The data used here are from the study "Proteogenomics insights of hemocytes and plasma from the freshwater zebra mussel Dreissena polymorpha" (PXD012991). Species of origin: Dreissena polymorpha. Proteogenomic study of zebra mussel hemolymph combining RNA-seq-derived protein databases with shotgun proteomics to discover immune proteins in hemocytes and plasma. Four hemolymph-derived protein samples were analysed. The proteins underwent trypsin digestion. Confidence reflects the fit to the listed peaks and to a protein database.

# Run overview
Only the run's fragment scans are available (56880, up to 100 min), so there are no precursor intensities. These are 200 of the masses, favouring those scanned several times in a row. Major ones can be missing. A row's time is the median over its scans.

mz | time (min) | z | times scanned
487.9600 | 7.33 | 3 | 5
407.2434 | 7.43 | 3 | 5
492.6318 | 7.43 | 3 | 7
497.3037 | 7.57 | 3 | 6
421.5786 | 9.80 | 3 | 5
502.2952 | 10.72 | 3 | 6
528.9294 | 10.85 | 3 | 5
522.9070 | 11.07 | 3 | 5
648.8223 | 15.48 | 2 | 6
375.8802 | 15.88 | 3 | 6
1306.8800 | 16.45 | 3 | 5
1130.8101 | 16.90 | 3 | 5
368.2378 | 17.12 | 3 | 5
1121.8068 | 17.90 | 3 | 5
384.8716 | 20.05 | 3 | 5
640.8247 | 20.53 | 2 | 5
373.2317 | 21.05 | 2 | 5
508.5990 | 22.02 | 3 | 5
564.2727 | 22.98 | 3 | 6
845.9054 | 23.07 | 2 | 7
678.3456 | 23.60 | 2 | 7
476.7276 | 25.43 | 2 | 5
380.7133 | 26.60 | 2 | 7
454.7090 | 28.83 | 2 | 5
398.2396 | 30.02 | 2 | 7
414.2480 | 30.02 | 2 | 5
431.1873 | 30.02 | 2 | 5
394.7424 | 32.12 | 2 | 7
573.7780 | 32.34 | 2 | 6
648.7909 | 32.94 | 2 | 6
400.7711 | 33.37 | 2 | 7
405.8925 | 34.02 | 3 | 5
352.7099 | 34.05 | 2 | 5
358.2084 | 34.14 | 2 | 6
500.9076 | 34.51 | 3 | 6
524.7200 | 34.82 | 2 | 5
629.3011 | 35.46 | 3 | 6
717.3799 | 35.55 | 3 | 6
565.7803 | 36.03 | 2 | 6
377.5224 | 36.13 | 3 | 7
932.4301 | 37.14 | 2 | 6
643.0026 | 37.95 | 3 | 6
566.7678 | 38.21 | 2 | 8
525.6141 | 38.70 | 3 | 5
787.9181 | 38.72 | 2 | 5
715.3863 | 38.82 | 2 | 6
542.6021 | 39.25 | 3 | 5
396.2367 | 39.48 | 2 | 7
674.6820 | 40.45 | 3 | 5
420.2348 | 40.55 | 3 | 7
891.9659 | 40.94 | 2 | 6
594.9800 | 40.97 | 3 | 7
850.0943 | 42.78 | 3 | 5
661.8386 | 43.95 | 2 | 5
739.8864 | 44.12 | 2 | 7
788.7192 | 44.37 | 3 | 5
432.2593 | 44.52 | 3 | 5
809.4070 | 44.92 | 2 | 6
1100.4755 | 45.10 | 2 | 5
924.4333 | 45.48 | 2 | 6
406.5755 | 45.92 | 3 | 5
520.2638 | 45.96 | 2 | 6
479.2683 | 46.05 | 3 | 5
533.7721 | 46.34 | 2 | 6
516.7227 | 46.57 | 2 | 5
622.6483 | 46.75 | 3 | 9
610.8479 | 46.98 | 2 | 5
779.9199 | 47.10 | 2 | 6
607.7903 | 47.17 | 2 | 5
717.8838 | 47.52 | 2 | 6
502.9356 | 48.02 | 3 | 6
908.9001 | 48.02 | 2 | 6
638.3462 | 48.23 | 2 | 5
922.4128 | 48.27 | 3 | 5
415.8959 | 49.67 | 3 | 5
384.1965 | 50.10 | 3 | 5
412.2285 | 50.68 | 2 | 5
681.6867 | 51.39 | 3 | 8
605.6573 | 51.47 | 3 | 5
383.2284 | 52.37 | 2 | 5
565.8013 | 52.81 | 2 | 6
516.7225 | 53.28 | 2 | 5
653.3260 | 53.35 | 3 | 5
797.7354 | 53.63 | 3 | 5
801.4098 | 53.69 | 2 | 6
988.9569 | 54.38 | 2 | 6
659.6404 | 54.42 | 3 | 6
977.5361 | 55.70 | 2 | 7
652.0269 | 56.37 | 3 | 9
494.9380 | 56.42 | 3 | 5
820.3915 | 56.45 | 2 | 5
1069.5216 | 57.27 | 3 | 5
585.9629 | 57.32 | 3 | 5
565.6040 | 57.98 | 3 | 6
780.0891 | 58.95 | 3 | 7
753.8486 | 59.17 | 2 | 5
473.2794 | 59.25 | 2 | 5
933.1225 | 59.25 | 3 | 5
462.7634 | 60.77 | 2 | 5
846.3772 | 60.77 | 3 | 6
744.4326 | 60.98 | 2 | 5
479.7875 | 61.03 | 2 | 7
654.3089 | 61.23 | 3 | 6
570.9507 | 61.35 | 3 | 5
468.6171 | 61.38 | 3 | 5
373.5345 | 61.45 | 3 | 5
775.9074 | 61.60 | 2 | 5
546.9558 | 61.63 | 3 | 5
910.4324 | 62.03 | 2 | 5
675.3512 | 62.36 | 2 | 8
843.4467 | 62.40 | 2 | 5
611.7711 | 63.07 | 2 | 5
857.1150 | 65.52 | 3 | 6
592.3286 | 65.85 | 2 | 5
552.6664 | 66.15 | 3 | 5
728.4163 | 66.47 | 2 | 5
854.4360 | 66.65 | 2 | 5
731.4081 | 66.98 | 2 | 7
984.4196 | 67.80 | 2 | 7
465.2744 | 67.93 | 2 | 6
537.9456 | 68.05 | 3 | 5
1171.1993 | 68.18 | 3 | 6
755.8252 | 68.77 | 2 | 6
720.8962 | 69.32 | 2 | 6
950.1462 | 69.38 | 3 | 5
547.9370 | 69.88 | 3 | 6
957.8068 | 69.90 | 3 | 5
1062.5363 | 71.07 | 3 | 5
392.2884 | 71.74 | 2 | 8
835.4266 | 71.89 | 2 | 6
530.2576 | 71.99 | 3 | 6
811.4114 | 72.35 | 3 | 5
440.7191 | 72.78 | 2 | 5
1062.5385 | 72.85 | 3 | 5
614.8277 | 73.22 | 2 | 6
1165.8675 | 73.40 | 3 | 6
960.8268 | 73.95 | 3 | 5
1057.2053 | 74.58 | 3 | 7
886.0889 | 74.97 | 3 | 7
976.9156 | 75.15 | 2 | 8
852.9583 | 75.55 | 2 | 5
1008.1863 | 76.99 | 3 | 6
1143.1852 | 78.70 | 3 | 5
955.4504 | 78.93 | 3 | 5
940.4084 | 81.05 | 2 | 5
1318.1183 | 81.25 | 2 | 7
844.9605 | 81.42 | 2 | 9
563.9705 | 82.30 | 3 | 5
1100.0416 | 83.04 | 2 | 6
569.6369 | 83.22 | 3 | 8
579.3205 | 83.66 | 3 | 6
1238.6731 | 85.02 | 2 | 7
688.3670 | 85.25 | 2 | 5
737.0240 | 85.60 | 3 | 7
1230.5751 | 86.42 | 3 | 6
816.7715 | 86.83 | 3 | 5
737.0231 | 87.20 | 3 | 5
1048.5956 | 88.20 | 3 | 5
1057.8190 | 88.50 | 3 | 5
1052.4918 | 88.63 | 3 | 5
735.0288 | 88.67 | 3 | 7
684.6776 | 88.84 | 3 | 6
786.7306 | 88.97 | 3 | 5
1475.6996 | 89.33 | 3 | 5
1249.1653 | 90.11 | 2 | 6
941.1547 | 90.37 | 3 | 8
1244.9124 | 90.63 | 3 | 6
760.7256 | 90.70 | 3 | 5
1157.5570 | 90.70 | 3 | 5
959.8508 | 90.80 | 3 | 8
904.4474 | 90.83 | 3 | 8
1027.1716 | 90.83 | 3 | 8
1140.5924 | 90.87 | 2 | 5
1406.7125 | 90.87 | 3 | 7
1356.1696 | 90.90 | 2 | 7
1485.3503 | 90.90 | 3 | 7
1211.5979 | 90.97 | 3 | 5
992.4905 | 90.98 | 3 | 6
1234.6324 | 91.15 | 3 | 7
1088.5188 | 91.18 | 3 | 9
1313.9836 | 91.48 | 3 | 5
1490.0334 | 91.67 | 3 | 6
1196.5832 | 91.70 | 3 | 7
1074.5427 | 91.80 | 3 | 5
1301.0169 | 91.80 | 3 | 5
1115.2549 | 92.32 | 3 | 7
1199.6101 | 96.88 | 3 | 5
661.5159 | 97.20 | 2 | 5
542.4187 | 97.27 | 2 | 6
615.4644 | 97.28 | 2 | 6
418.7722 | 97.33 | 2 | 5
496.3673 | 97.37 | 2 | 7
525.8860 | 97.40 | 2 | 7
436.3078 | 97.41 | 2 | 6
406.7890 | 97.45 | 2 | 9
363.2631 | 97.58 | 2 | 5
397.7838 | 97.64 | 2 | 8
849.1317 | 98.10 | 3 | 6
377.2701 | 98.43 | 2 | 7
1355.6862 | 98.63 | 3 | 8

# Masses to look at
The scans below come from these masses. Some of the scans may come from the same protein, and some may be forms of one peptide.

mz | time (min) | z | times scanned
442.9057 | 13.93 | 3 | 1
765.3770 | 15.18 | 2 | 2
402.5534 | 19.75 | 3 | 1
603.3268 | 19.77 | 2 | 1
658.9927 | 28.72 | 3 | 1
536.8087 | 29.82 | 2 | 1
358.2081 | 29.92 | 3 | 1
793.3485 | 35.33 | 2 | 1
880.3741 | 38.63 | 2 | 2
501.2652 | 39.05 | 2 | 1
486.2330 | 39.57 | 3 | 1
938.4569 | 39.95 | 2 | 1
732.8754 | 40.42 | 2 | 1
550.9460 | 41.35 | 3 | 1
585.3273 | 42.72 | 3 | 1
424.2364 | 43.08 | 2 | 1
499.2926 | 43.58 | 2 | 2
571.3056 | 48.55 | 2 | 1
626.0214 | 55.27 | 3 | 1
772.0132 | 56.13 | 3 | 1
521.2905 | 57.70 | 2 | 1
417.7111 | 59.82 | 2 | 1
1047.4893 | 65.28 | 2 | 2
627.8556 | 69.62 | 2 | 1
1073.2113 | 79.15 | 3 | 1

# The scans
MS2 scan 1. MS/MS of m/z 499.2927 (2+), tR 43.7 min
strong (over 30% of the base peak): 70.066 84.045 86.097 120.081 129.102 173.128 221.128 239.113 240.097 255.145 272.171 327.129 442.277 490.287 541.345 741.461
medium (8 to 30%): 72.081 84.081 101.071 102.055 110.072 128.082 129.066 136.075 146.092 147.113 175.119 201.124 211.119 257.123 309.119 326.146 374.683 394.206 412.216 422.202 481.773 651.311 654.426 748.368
Ions assigned:
70.066 → imm P
72.081 → imm V
84.045 → imm Q-NH3
86.097 → imm L/I
101.071 → a1
173.128 → internal-SI-CO
175.119 → y1
201.124 → internal-SI
239.113 → b2-H2O
240.097 → b2-NH3
255.145 → y2-NH3
257.123 → b2
272.171 → y2
326.146 → b3-H2O
327.129 → b3-NH3
442.277 → y4
490.287 → parent-H2O++
541.345 → y5
654.426 → y6
741.461 → y7
Call: QQSIVGIPR (0.99)
Source protein: Enoyl reductase (ER) domain-containing protein (DPMN_012866, A0A9D4S1U4)

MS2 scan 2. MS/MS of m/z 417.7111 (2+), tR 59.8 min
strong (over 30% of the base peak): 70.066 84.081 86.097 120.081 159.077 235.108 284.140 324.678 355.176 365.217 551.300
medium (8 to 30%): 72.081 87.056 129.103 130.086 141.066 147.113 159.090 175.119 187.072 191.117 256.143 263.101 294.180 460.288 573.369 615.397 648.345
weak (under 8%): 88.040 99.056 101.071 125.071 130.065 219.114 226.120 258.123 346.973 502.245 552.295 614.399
Ions assigned:
70.066 → imm P
84.081 → imm K-NH3
88.040 → a1
120.081 → imm F
129.103 → y1-H2O
130.086 → y1-NH3
147.113 → y1
159.077 → a2
159.090 → imm W
187.072 → b2
191.117 → internal-AF-CO
219.114 → internal-AF
256.143 → internal-PW-CO
258.123 → internal-WA
284.140 → internal-PW
294.180 → y2
324.678 → y5++
355.176 → internal-APW
365.217 → y3
502.245 → internal-PWAF
551.300 → y4
648.345 → y5
Call: DAPWAFK (0.99)
Source protein: Uncharacterized protein (DPMN_167206, A0A9D4EYD0)

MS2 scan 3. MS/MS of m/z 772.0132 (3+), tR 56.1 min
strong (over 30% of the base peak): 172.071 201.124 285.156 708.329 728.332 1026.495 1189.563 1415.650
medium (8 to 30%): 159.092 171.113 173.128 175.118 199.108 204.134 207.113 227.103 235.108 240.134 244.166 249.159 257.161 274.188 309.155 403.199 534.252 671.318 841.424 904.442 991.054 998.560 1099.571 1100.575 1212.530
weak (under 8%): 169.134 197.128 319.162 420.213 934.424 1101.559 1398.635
Ions assigned:
171.113 → internal-LG
172.071 → b2
199.108 → internal-PE-CO
204.134 → y2
207.113 → internal-SF-CO
227.103 → internal-PE
235.108 → internal-SF
257.161 → a3
285.156 → b3
319.162 → y3
420.213 → y4
534.252 → y5
671.318 → y6
708.329 → y13++
728.332 → y7
841.424 → y8
1026.495 → y10
1189.563 → y11
1398.635 → y13-NH3
1415.650 → y13
Call: GNLYSFGC(+57.02)PEYGQLGHNTDGK (0.99)
Source protein: RCC1-like domain-containing protein (DPMN_157672, A0A9D4EIG8)

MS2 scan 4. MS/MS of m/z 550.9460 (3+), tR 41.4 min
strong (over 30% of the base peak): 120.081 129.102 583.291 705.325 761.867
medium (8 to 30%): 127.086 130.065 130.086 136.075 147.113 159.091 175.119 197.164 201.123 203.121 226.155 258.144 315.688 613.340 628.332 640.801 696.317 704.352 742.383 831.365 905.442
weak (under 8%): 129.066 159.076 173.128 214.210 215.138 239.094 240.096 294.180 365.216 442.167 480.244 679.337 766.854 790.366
Ions assigned:
136.075 → imm Y
159.091 → imm W
175.119 → y1
315.688 → y5++
583.291 → y9++
613.340 → y5-NH3
640.801 → y10++
696.317 → y11-H2O++
705.325 → y11++
742.383 → y6-NH3
761.867 → y12++
905.442 → y7-NH3
Call: KLEDGWYEGERLR (0.99)
Source protein: Uncharacterized protein (DPMN_124367, A0A9D4GVG5)

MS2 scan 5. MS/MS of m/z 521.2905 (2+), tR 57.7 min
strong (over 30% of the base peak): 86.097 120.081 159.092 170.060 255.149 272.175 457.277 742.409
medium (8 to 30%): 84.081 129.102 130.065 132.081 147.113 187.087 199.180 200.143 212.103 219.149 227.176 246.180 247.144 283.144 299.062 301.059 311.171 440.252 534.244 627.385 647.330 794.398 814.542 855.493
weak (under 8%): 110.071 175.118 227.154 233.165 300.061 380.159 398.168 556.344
Ions assigned:
84.081 → imm K-NH3
86.097 → imm L/I
129.102 → y1-H2O
147.113 → y1
159.092 → imm W
212.103 → internal-PN
246.180 → y2
272.175 → a2
311.171 → internal-VPN
440.252 → y4-NH3
457.277 → y4
556.344 → y5
627.385 → y6
742.409 → y7
855.493 → y8
Call: WLDAVPNVK (0.99)
Source protein: Uncharacterized protein (DPMN_124367, A0A9D4GVG5)

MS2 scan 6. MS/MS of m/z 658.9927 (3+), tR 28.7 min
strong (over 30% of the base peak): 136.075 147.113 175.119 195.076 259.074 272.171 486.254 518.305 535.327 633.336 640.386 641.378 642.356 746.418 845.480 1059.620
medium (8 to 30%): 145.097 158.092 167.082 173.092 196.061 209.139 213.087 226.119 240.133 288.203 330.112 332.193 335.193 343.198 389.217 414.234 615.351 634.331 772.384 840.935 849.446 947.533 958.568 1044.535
Ions assigned:
158.092 → y1-NH3
175.119 → y1
213.087 → b2-CH4SO
259.074 → b2-H2O
330.112 → b3-H2O
414.234 → y7-H2O++
518.305 → y4
633.336 → y5
746.418 → y6
840.935 → y15-NH3++
845.480 → y7
849.446 → y15++
958.568 → y8
1059.620 → y9
Call: EM(+15.99)AC(+57.02)GVNHTIVIDSQKR at M+1 (0.99)
Source protein: RCC1-like domain-containing protein (DPMN_157672, A0A9D4EIG8)

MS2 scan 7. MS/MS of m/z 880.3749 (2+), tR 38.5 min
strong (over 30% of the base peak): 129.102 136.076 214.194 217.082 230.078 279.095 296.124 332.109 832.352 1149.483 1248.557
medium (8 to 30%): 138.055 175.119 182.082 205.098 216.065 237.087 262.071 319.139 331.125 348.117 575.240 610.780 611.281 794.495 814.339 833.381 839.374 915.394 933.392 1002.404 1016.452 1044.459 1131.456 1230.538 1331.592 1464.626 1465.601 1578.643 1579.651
Ions assigned:
136.076 → imm Y
182.082 → y1
205.098 → b2
217.082 → internal-TD
230.078 → internal-DN
279.095 → y2-NH3
296.124 → y2
319.139 → b3
331.125 → internal-TDN
575.240 → b11++
814.339 → b8-H2O
832.352 → b8
915.394 → b9-H2O
933.392 → b9
1016.452 → b10-H2O
1131.456 → b11-H2O
1149.483 → b11
1230.538 → b12-H2O
1248.557 → b12
1331.592 → b13-H2O
1464.626 → b14
1578.643 → b15
1579.651 → b15 13C
Call: FGNSSTTHTTDVTDNY (0.99)
Source protein: Enoyl reductase (ER) domain-containing protein (DPMN_012866, A0A9D4S1U4)

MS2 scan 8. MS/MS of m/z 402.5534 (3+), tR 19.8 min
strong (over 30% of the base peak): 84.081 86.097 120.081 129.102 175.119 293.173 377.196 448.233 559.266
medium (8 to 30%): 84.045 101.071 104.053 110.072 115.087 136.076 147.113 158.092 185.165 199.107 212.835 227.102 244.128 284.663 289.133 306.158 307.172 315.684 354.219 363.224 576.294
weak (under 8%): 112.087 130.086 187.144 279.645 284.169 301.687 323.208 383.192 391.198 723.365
Ions assigned:
84.045 → imm E-H2O
84.081 → imm K-NH3
101.071 → imm Q
104.053 → imm M
112.087 → imm R-NH3
120.081 → imm F
129.102 → b2++
158.092 → y1-NH3
175.119 → y1
199.107 → internal-PE-CO
227.102 → internal-PE
289.133 → y2-NH3
306.158 → y2
307.172 → b5-NH3++
315.684 → b5++
377.196 → y3
448.233 → y4
559.266 → y5-NH3
576.294 → y5
723.365 → y6
Call: KKPEFQAAMR (0.99)
Source protein: Uncharacterized protein (DPMN_124367, A0A9D4GVG5)

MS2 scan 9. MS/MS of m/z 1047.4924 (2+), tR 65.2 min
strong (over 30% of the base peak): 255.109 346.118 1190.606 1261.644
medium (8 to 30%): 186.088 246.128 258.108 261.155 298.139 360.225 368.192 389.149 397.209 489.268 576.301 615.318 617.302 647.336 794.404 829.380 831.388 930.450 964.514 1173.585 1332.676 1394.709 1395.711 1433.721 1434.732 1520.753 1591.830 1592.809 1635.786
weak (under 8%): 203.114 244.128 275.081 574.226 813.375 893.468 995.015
Ions assigned:
186.088 → b2
244.128 → y2-NH3
261.155 → y2
275.081 → internal-NC(+57.02)
298.139 → internal-APE
346.118 → b3
360.225 → y3
389.149 → internal-C(+57.02)ID
397.209 → internal-PEAV
489.268 → y4
574.226 → b5
576.301 → y5
615.318 → internal-PEAVFA
647.336 → y6
794.404 → y7
893.468 → y8
964.514 → y9
1173.585 → y11-NH3
1190.606 → y11
1261.644 → y12
1332.676 → y13
1433.721 → y14
1434.732 → y14 13C
1520.753 → y15
1635.786 → y16
Call: ANC(+57.02)IDSTAAPEAVFASEVNK (0.99)
Source protein: rRNA 2'-O-methyltransferase fibrillarin (DPMN_058230, A0A9D4HF98)

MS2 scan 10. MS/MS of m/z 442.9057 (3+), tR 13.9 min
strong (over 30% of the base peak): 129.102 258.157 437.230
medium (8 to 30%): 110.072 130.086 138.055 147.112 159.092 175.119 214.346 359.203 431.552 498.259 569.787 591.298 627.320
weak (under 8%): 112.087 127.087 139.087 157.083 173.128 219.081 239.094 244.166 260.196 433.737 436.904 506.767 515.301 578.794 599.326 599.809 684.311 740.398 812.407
Ions assigned:
112.087 → imm R-NH3
159.092 → imm W
175.119 → y1
258.157 → y4++
359.203 → y3
433.737 → y7-NH3++
436.904 → parent-H2O+++
437.230 → parent-NH3+++
498.259 → y8-NH3++
506.767 → y8++
515.301 → y4
591.298 → y9-NH3++
599.809 → y9++
812.407 → b6
Call: KWERPDRPSR (0.99)
Source protein: Cystathionine beta-synthase (DPMN_058196, A0A9D4C1J5)

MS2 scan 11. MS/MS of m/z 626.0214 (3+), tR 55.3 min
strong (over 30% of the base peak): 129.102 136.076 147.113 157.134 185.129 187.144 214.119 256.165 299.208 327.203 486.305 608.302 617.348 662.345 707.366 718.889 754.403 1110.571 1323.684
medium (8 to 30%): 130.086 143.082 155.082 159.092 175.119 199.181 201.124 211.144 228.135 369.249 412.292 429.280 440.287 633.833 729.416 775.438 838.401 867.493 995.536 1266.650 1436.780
Ions assigned:
129.102 → y1-H2O
130.086 → y1-NH3
143.082 → internal-AA
147.113 → y1
155.082 → internal-GP
157.134 → a2
185.129 → b2
214.119 → internal-AAA
228.135 → internal-LGG
256.165 → b3
299.208 → a4
327.203 → b4
369.249 → internal-AAIL
412.292 → a5
429.280 → y4
440.287 → b5
486.305 → y5
617.348 → y6
633.833 → y12++
662.345 → y13++
718.889 → y14++
754.403 → y7
775.438 → y15++
867.493 → y8
995.536 → y9
1110.571 → y10
1266.650 → y12
1323.684 → y13
1436.780 → y14
Call: LAAAILGGVDQIHMGPGKK (0.99)
Source protein: rRNA 2'-O-methyltransferase fibrillarin (DPMN_058230, A0A9D4HF98)

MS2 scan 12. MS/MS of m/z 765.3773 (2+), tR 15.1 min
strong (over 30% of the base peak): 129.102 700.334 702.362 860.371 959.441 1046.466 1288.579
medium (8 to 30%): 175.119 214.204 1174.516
Ions assigned:
175.119 → y1
700.334 → y6
860.371 → y7
959.441 → y8
1046.466 → y9
1174.516 → y10
1288.579 → y11
Call: IKNQSVC(+57.02)PENNAR (0.99)
Source protein: Vitellogenin domain-containing protein (DPMN_085284, A0A9D3YGL5)

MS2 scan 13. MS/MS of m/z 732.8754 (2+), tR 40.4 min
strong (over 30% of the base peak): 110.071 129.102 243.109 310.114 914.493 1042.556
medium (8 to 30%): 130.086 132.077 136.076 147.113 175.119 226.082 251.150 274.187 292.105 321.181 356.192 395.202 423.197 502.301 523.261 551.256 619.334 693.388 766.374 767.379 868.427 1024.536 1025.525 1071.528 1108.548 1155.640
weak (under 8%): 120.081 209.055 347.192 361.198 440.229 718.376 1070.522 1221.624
Ions assigned:
110.071 → imm H
175.119 → y1
251.150 → internal-HI
274.187 → y2
292.105 → b3-H2O
310.114 → b3
395.202 → a4
423.197 → b4
502.301 → y4
523.261 → a5
551.256 → b5
718.376 → y6
914.493 → y8
1024.536 → y9-H2O
1025.525 → y9-NH3
1042.556 → y9
1155.640 → y10
Call: DGHIQPVTDVEVR (0.99)
Source protein: RCC1-like domain-containing protein (DPMN_157672, A0A9D4EIG8)

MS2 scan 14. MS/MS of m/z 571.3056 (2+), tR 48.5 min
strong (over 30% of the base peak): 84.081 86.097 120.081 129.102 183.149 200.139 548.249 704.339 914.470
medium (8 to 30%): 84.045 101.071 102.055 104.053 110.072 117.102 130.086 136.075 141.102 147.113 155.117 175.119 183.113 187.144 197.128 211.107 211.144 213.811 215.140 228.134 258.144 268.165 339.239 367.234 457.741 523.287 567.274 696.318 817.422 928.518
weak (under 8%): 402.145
Ions assigned:
84.081 → imm K-NH3
86.097 → imm L/I
129.102 → y1-H2O
130.086 → y1-NH3
147.113 → y1
183.149 → internal-LP-CO
197.128 → internal-VP
200.139 → a2
211.107 → b2-NH3
211.144 → internal-LP
228.134 → b2
268.165 → internal-PLG
367.234 → internal-PLGV
402.145 → internal-PSGC(+57.02)
457.741 → y9++
548.249 → y5
704.339 → y7
817.422 → y8
914.470 → y9
Call: NLPLGVPSGC(+57.02)K (0.99)
Source protein: Uncharacterized protein (DPMN_124367, A0A9D4GVG5)

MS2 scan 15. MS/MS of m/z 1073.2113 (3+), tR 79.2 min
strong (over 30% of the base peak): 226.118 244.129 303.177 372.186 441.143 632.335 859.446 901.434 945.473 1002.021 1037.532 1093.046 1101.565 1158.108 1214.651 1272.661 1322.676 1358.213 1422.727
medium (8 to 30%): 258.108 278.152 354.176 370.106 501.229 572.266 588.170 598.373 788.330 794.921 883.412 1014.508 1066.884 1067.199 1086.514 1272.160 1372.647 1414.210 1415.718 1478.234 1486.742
Ions assigned:
226.118 → b2-H2O
244.129 → b2
258.108 → internal-QE
303.177 → y2
354.176 → b3-H2O
372.186 → b3
501.229 → b4
572.266 → b5
632.335 → y5
788.330 → b7
794.921 → y14++
859.446 → y15++
883.412 → b8-H2O
901.434 → b8
945.473 → y17++
1002.021 → y18++
1014.508 → b9
1037.532 → y19++
1066.884 → parent-NH3+++
1093.046 → y20-NH3++
1101.565 → y20++
1158.108 → b21++
1214.651 → y22++
1272.160 → y23++
1272.661 → y23++ 13C
1322.676 → y24++
1358.213 → y25++
1414.210 → y26-NH3++
1415.718 → y12-NH3
1422.727 → y26++
1478.234 → y27-NH3++
1486.742 → y27++
Call: DKQEATDIIQALGDEGVYLVRPGDTVEQR at M+2 (0.99)
Source protein: Uncharacterized protein (DPMN_167206, A0A9D4EYD0)

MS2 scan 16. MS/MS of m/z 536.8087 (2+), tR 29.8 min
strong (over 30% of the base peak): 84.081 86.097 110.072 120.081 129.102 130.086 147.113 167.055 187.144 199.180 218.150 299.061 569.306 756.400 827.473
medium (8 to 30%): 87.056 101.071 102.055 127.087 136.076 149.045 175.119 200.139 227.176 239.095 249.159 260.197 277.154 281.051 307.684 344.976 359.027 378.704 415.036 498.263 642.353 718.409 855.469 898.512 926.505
Ions assigned:
84.081 → imm K-NH3
86.097 → imm L/I
87.056 → imm N
129.102 → y1-H2O
130.086 → y1-NH3
147.113 → y1
200.139 → y2-H2O
218.150 → y2
378.704 → b7++
642.353 → b6
756.400 → b7
827.473 → a8
855.469 → b8
898.512 → a9
926.505 → b9
Call: SGRDLINVAK (0.90)
Source protein: rRNA 2'-O-methyltransferase fibrillarin (DPMN_058230, A0A9D4HF98)

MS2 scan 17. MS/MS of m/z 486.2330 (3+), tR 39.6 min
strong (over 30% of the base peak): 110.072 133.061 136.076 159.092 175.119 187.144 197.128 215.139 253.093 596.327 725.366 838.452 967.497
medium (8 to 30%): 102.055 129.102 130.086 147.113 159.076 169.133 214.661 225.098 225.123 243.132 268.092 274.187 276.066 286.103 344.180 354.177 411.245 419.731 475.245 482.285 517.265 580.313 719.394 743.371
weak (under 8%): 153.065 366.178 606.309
Ions assigned:
102.055 → imm E
110.072 → imm H
175.119 → y1
274.187 → y2
276.066 → b2
344.180 → internal-TIE
411.245 → y3
419.731 → y7++
475.245 → y8-H2O++
482.285 → y4
596.327 → y5
725.366 → y6
838.452 → y7
967.497 → y8
Call: DC(+57.02)TIEIENAHVR (0.99)
Source protein: Uncharacterized protein (DPMN_124367, A0A9D4GVG5)

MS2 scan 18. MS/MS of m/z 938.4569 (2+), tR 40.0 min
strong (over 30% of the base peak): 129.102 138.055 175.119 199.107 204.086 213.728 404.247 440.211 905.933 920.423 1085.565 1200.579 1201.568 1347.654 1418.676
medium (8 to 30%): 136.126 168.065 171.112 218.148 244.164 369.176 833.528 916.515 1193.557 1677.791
Ions assigned:
129.102 → y1-H2O
171.112 → a2
199.107 → b2
218.148 → y2
369.176 → b4-H2O
404.247 → y4
440.211 → b5-H2O
1085.565 → y10
1200.579 → y11
1347.654 → y12
1418.676 → y13
1677.791 → y16
Call: TPTSAAFDSQESHISVAK (0.90)
Source protein: Cystathionine beta-synthase (DPMN_058196, A0A9D4C1J5)

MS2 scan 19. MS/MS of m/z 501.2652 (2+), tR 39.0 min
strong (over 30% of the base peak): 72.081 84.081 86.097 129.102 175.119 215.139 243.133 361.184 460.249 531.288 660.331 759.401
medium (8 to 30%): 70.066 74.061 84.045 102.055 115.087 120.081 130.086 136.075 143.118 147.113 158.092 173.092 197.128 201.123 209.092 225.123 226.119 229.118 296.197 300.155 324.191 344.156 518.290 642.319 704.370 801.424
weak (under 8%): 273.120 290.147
Ions assigned:
72.081 → imm V
84.045 → imm E-H2O
86.097 → imm L/I
102.055 → a1
158.092 → y1-NH3
175.119 → y1
201.123 → internal-VE-CO
215.139 → a2
225.123 → b2-H2O
229.118 → internal-VE
243.133 → b2
273.120 → y2-NH3
290.147 → y2
300.155 → internal-VEA
324.191 → b3-H2O
344.156 → y3-NH3
361.184 → y3
460.249 → y4
531.288 → y5
642.319 → y6-H2O
660.331 → y6
759.401 → y7
Call: ELVEAVADR (0.99)
Source protein: Enoyl reductase (ER) domain-containing protein (DPMN_012866, A0A9D4S1U4)

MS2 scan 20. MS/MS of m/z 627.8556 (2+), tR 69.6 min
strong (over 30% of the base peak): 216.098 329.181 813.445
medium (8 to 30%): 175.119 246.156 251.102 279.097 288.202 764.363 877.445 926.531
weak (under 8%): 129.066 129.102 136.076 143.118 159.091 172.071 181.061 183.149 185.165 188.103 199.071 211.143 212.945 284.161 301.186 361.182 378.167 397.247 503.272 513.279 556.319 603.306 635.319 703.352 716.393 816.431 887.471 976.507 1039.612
Ions assigned:
175.119 → y1
183.149 → internal-IP-CO
188.103 → a2
199.071 → b2-NH3
211.143 → internal-IP
216.098 → b2
246.156 → y2
301.186 → a3
329.181 → b3
361.182 → y3
603.306 → y5
716.393 → y6
813.445 → y7
926.531 → y8
1039.612 → y9
Call: TNIIPIIEDAR (0.99)
Source protein: rRNA 2'-O-methyltransferase fibrillarin (DPMN_058230, A0A9D4HF98)

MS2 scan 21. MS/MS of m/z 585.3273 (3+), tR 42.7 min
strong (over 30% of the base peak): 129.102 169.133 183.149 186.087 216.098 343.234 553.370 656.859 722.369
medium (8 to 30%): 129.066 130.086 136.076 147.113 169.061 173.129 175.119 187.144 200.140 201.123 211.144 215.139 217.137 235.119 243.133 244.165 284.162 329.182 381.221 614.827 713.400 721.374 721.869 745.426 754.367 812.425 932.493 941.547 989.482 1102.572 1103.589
Against scan 20, this peptide measures about 499.26 Da heavier. Shared peaks include that scan's b2 and b3. Moved by the same mass: that scan's y2 to 745.426 (y6 here), y5 to 1102.572 (y9 here).
Ions assigned:
129.102 → y1-H2O
130.086 → y1-NH3
147.113 → y1
216.098 → b2
329.182 → b3
381.221 → y3
656.859 → y11++
713.400 → y12++
745.426 → y6
989.482 → y8
1102.572 → y9
Call: TNIIPIIEDARHPHK (0.99)
Source protein: rRNA 2'-O-methyltransferase fibrillarin (DPMN_058230, A0A9D4HF98)

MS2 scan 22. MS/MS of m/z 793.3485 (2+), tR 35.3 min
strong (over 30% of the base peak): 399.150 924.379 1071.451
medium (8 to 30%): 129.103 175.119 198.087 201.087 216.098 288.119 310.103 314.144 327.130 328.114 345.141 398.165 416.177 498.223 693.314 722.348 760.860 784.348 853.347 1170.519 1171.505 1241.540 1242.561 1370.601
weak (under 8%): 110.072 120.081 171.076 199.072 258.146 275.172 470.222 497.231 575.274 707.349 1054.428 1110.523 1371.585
Ions assigned:
120.081 → imm F
175.119 → y1
198.087 → b2-H2O
199.072 → b2-NH3
201.087 → internal-EA
216.098 → b2
288.119 → internal-SEA
327.130 → b3-H2O
328.114 → b3-NH3
345.141 → b3
398.165 → b4-H2O
399.150 → b4-NH3
416.177 → b4
497.231 → b5-H2O
498.223 → b5-NH3
693.314 → y6
784.348 → parent-H2O++
853.347 → y7
924.379 → y8
1054.428 → y9-NH3
1071.451 → y9
1170.519 → y10
1370.601 → y12
Call: QSEAVFAC(+57.02)NTTSDR (0.99)
Source protein: Uncharacterized protein (DPMN_124367, A0A9D4GVG5)

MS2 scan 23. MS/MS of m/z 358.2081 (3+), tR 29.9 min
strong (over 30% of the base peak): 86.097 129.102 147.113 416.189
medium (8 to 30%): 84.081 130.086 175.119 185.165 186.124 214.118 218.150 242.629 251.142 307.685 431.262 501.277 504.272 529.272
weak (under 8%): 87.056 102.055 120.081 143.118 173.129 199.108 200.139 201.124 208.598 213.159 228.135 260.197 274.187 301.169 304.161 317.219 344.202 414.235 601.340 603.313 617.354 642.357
Same neutral mass as scan 16, in a different charge state and at about the same time. Recurring here: scan 16's b6, y1 and y2.
Ions assigned:
84.081 → imm K-NH3
86.097 → imm L/I
87.056 → imm N
129.102 → y1-H2O
130.086 → y1-NH3
147.113 → y1
186.124 → internal-NV-CO
200.139 → y2-H2O
201.124 → y2-NH3
208.598 → b4++
214.118 → internal-NV
218.150 → y2
228.135 → internal-IN
317.219 → y3
414.235 → y4-NH3
416.189 → b4
431.262 → y4
501.277 → a5
529.272 → b5
642.357 → b6
Call: SGRDLINVAK (0.99)
Source protein: rRNA 2'-O-methyltransferase fibrillarin (DPMN_058230, A0A9D4HF98)

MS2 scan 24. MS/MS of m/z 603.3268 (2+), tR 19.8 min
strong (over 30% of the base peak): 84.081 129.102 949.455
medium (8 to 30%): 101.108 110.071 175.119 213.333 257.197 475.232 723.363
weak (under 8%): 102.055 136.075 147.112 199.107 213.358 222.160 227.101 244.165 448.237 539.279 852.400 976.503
Same neutral mass as scan 8, in a different charge state and at about the same time. Shared peaks include scan 8's y1, y4 and y6.
Ions assigned:
84.081 → imm K-NH3
101.108 → a1
102.055 → imm E
175.119 → y1
199.107 → internal-PE-CO
227.101 → internal-PE
257.197 → b2
448.237 → y4
475.232 → y8++
539.279 → y9++
723.363 → y6
852.400 → y7
949.455 → y8
Call: KKPEFQAAMR (0.99)
Source protein: Uncharacterized protein (DPMN_124367, A0A9D4GVG5)

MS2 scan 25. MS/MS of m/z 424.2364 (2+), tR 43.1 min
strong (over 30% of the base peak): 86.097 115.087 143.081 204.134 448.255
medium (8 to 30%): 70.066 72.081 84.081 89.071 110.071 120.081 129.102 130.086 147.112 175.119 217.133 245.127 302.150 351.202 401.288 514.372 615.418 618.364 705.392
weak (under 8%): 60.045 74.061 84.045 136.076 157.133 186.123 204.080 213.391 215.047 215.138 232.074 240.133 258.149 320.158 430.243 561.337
Ions assigned:
60.045 → imm S
70.066 → imm P
84.081 → imm K-NH3
86.097 → imm L/I
115.087 → a2
120.081 → imm F
129.102 → y1-H2O
130.086 → y1-NH3
143.081 → b2
147.112 → y1
186.123 → y2-H2O
204.134 → y2
217.133 → internal-PF-CO
245.127 → internal-PF
302.150 → internal-PFG
351.202 → y3
430.243 → y4-H2O
448.255 → y4
561.337 → y5
618.364 → y6
705.392 → y7
Call: AASGLPFGK (0.99)
Source protein: Uncharacterized protein (DPMN_124367, A0A9D4GVG5)

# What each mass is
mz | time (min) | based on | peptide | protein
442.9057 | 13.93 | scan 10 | KWERPDRPSR | Cystathionine beta-synthase (A0A9D4C1J5)
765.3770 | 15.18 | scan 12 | IKNQSVC(+57.02)PENNAR | Vitellogenin domain-containing protein (A0A9D3YGL5)
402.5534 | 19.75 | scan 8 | KKPEFQAAMR | Uncharacterized protein (A0A9D4GVG5)
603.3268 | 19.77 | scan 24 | KKPEFQAAMR | Uncharacterized protein (A0A9D4GVG5)
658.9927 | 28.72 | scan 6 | EM(+15.99)AC(+57.02)GVNHTIVIDSQKR at M+1 | RCC1-like domain-containing protein (A0A9D4EIG8)
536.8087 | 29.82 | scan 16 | SGRDLINVAK | rRNA 2'-O-methyltransferase fibrillarin (A0A9D4HF98)
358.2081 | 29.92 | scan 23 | SGRDLINVAK | rRNA 2'-O-methyltransferase fibrillarin (A0A9D4HF98)
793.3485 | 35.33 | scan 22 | QSEAVFAC(+57.02)NTTSDR | Uncharacterized protein (A0A9D4GVG5)
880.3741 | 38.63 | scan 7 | FGNSSTTHTTDVTDNY | Enoyl reductase (ER) domain-containing protein (A0A9D4S1U4)
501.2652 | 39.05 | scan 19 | ELVEAVADR | Enoyl reductase (ER) domain-containing protein (A0A9D4S1U4)
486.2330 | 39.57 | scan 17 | DC(+57.02)TIEIENAHVR | Uncharacterized protein (A0A9D4GVG5)
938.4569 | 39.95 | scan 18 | TPTSAAFDSQESHISVAK | Cystathionine beta-synthase (A0A9D4C1J5)
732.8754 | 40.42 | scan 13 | DGHIQPVTDVEVR | RCC1-like domain-containing protein (A0A9D4EIG8)
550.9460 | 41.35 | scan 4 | KLEDGWYEGERLR | Uncharacterized protein (A0A9D4GVG5)
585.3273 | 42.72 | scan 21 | TNIIPIIEDARHPHK | rRNA 2'-O-methyltransferase fibrillarin (A0A9D4HF98)
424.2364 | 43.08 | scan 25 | AASGLPFGK | Uncharacterized protein (A0A9D4GVG5)
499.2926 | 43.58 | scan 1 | QQSIVGIPR | Enoyl reductase (ER) domain-containing protein (A0A9D4S1U4)
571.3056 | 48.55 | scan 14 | NLPLGVPSGC(+57.02)K | Uncharacterized protein (A0A9D4GVG5)
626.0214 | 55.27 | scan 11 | LAAAILGGVDQIHMGPGKK | rRNA 2'-O-methyltransferase fibrillarin (A0A9D4HF98)
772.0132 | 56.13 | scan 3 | GNLYSFGC(+57.02)PEYGQLGHNTDGK | RCC1-like domain-containing protein (A0A9D4EIG8)
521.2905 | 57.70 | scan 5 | WLDAVPNVK | Uncharacterized protein (A0A9D4GVG5)
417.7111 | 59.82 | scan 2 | DAPWAFK | Uncharacterized protein (A0A9D4EYD0)
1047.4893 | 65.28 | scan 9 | ANC(+57.02)IDSTAAPEAVFASEVNK | rRNA 2'-O-methyltransferase fibrillarin (A0A9D4HF98)
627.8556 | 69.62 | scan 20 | TNIIPIIEDAR | rRNA 2'-O-methyltransferase fibrillarin (A0A9D4HF98)
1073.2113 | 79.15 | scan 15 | DKQEATDIIQALGDEGVYLVRPGDTVEQR at M+2 | Uncharacterized protein (A0A9D4EYD0)

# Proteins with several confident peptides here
- Scans 1, 7 and 19: 3 peptides of Enoyl reductase (ER) domain-containing protein (DPMN_012866, A0A9D4S1U4). These scans cover residues 289-297, 305-313 and 348-363 of its 363 residues.
- Scans 2 and 15: 2 peptides of Uncharacterized protein (DPMN_167206, A0A9D4EYD0). These scans cover residues 130-136 and 409-437 of its 506 residues.
- Scans 3, 6 and 13: 3 peptides of RCC1-like domain-containing protein (DPMN_157672, A0A9D4EIG8). These scans cover residues 234-254 and 282-311 of its 481 residues.
- Scans 4, 5, 8, 14, 17, 22, 24 and 25: 7 peptides of Uncharacterized protein (DPMN_124367, A0A9D4GVG5). These scans cover residues 261-270, 387-395, 447-457, 472-485, 488-496, 539-551 and 561-572 of its 589 residues.
- Scans 9, 11, 16, 20, 21 and 23: 5 peptides of rRNA 2'-O-methyltransferase fibrillarin (DPMN_058230, A0A9D4HF98). These scans cover residues 171-189, 223-232, 235-249 and 293-312 of its 346 residues.
- Scans 10 and 18: 2 peptides of Cystathionine beta-synthase (DPMN_058196, A0A9D4C1J5). These scans cover residues 19-28 and 168-185 of its 387 residues.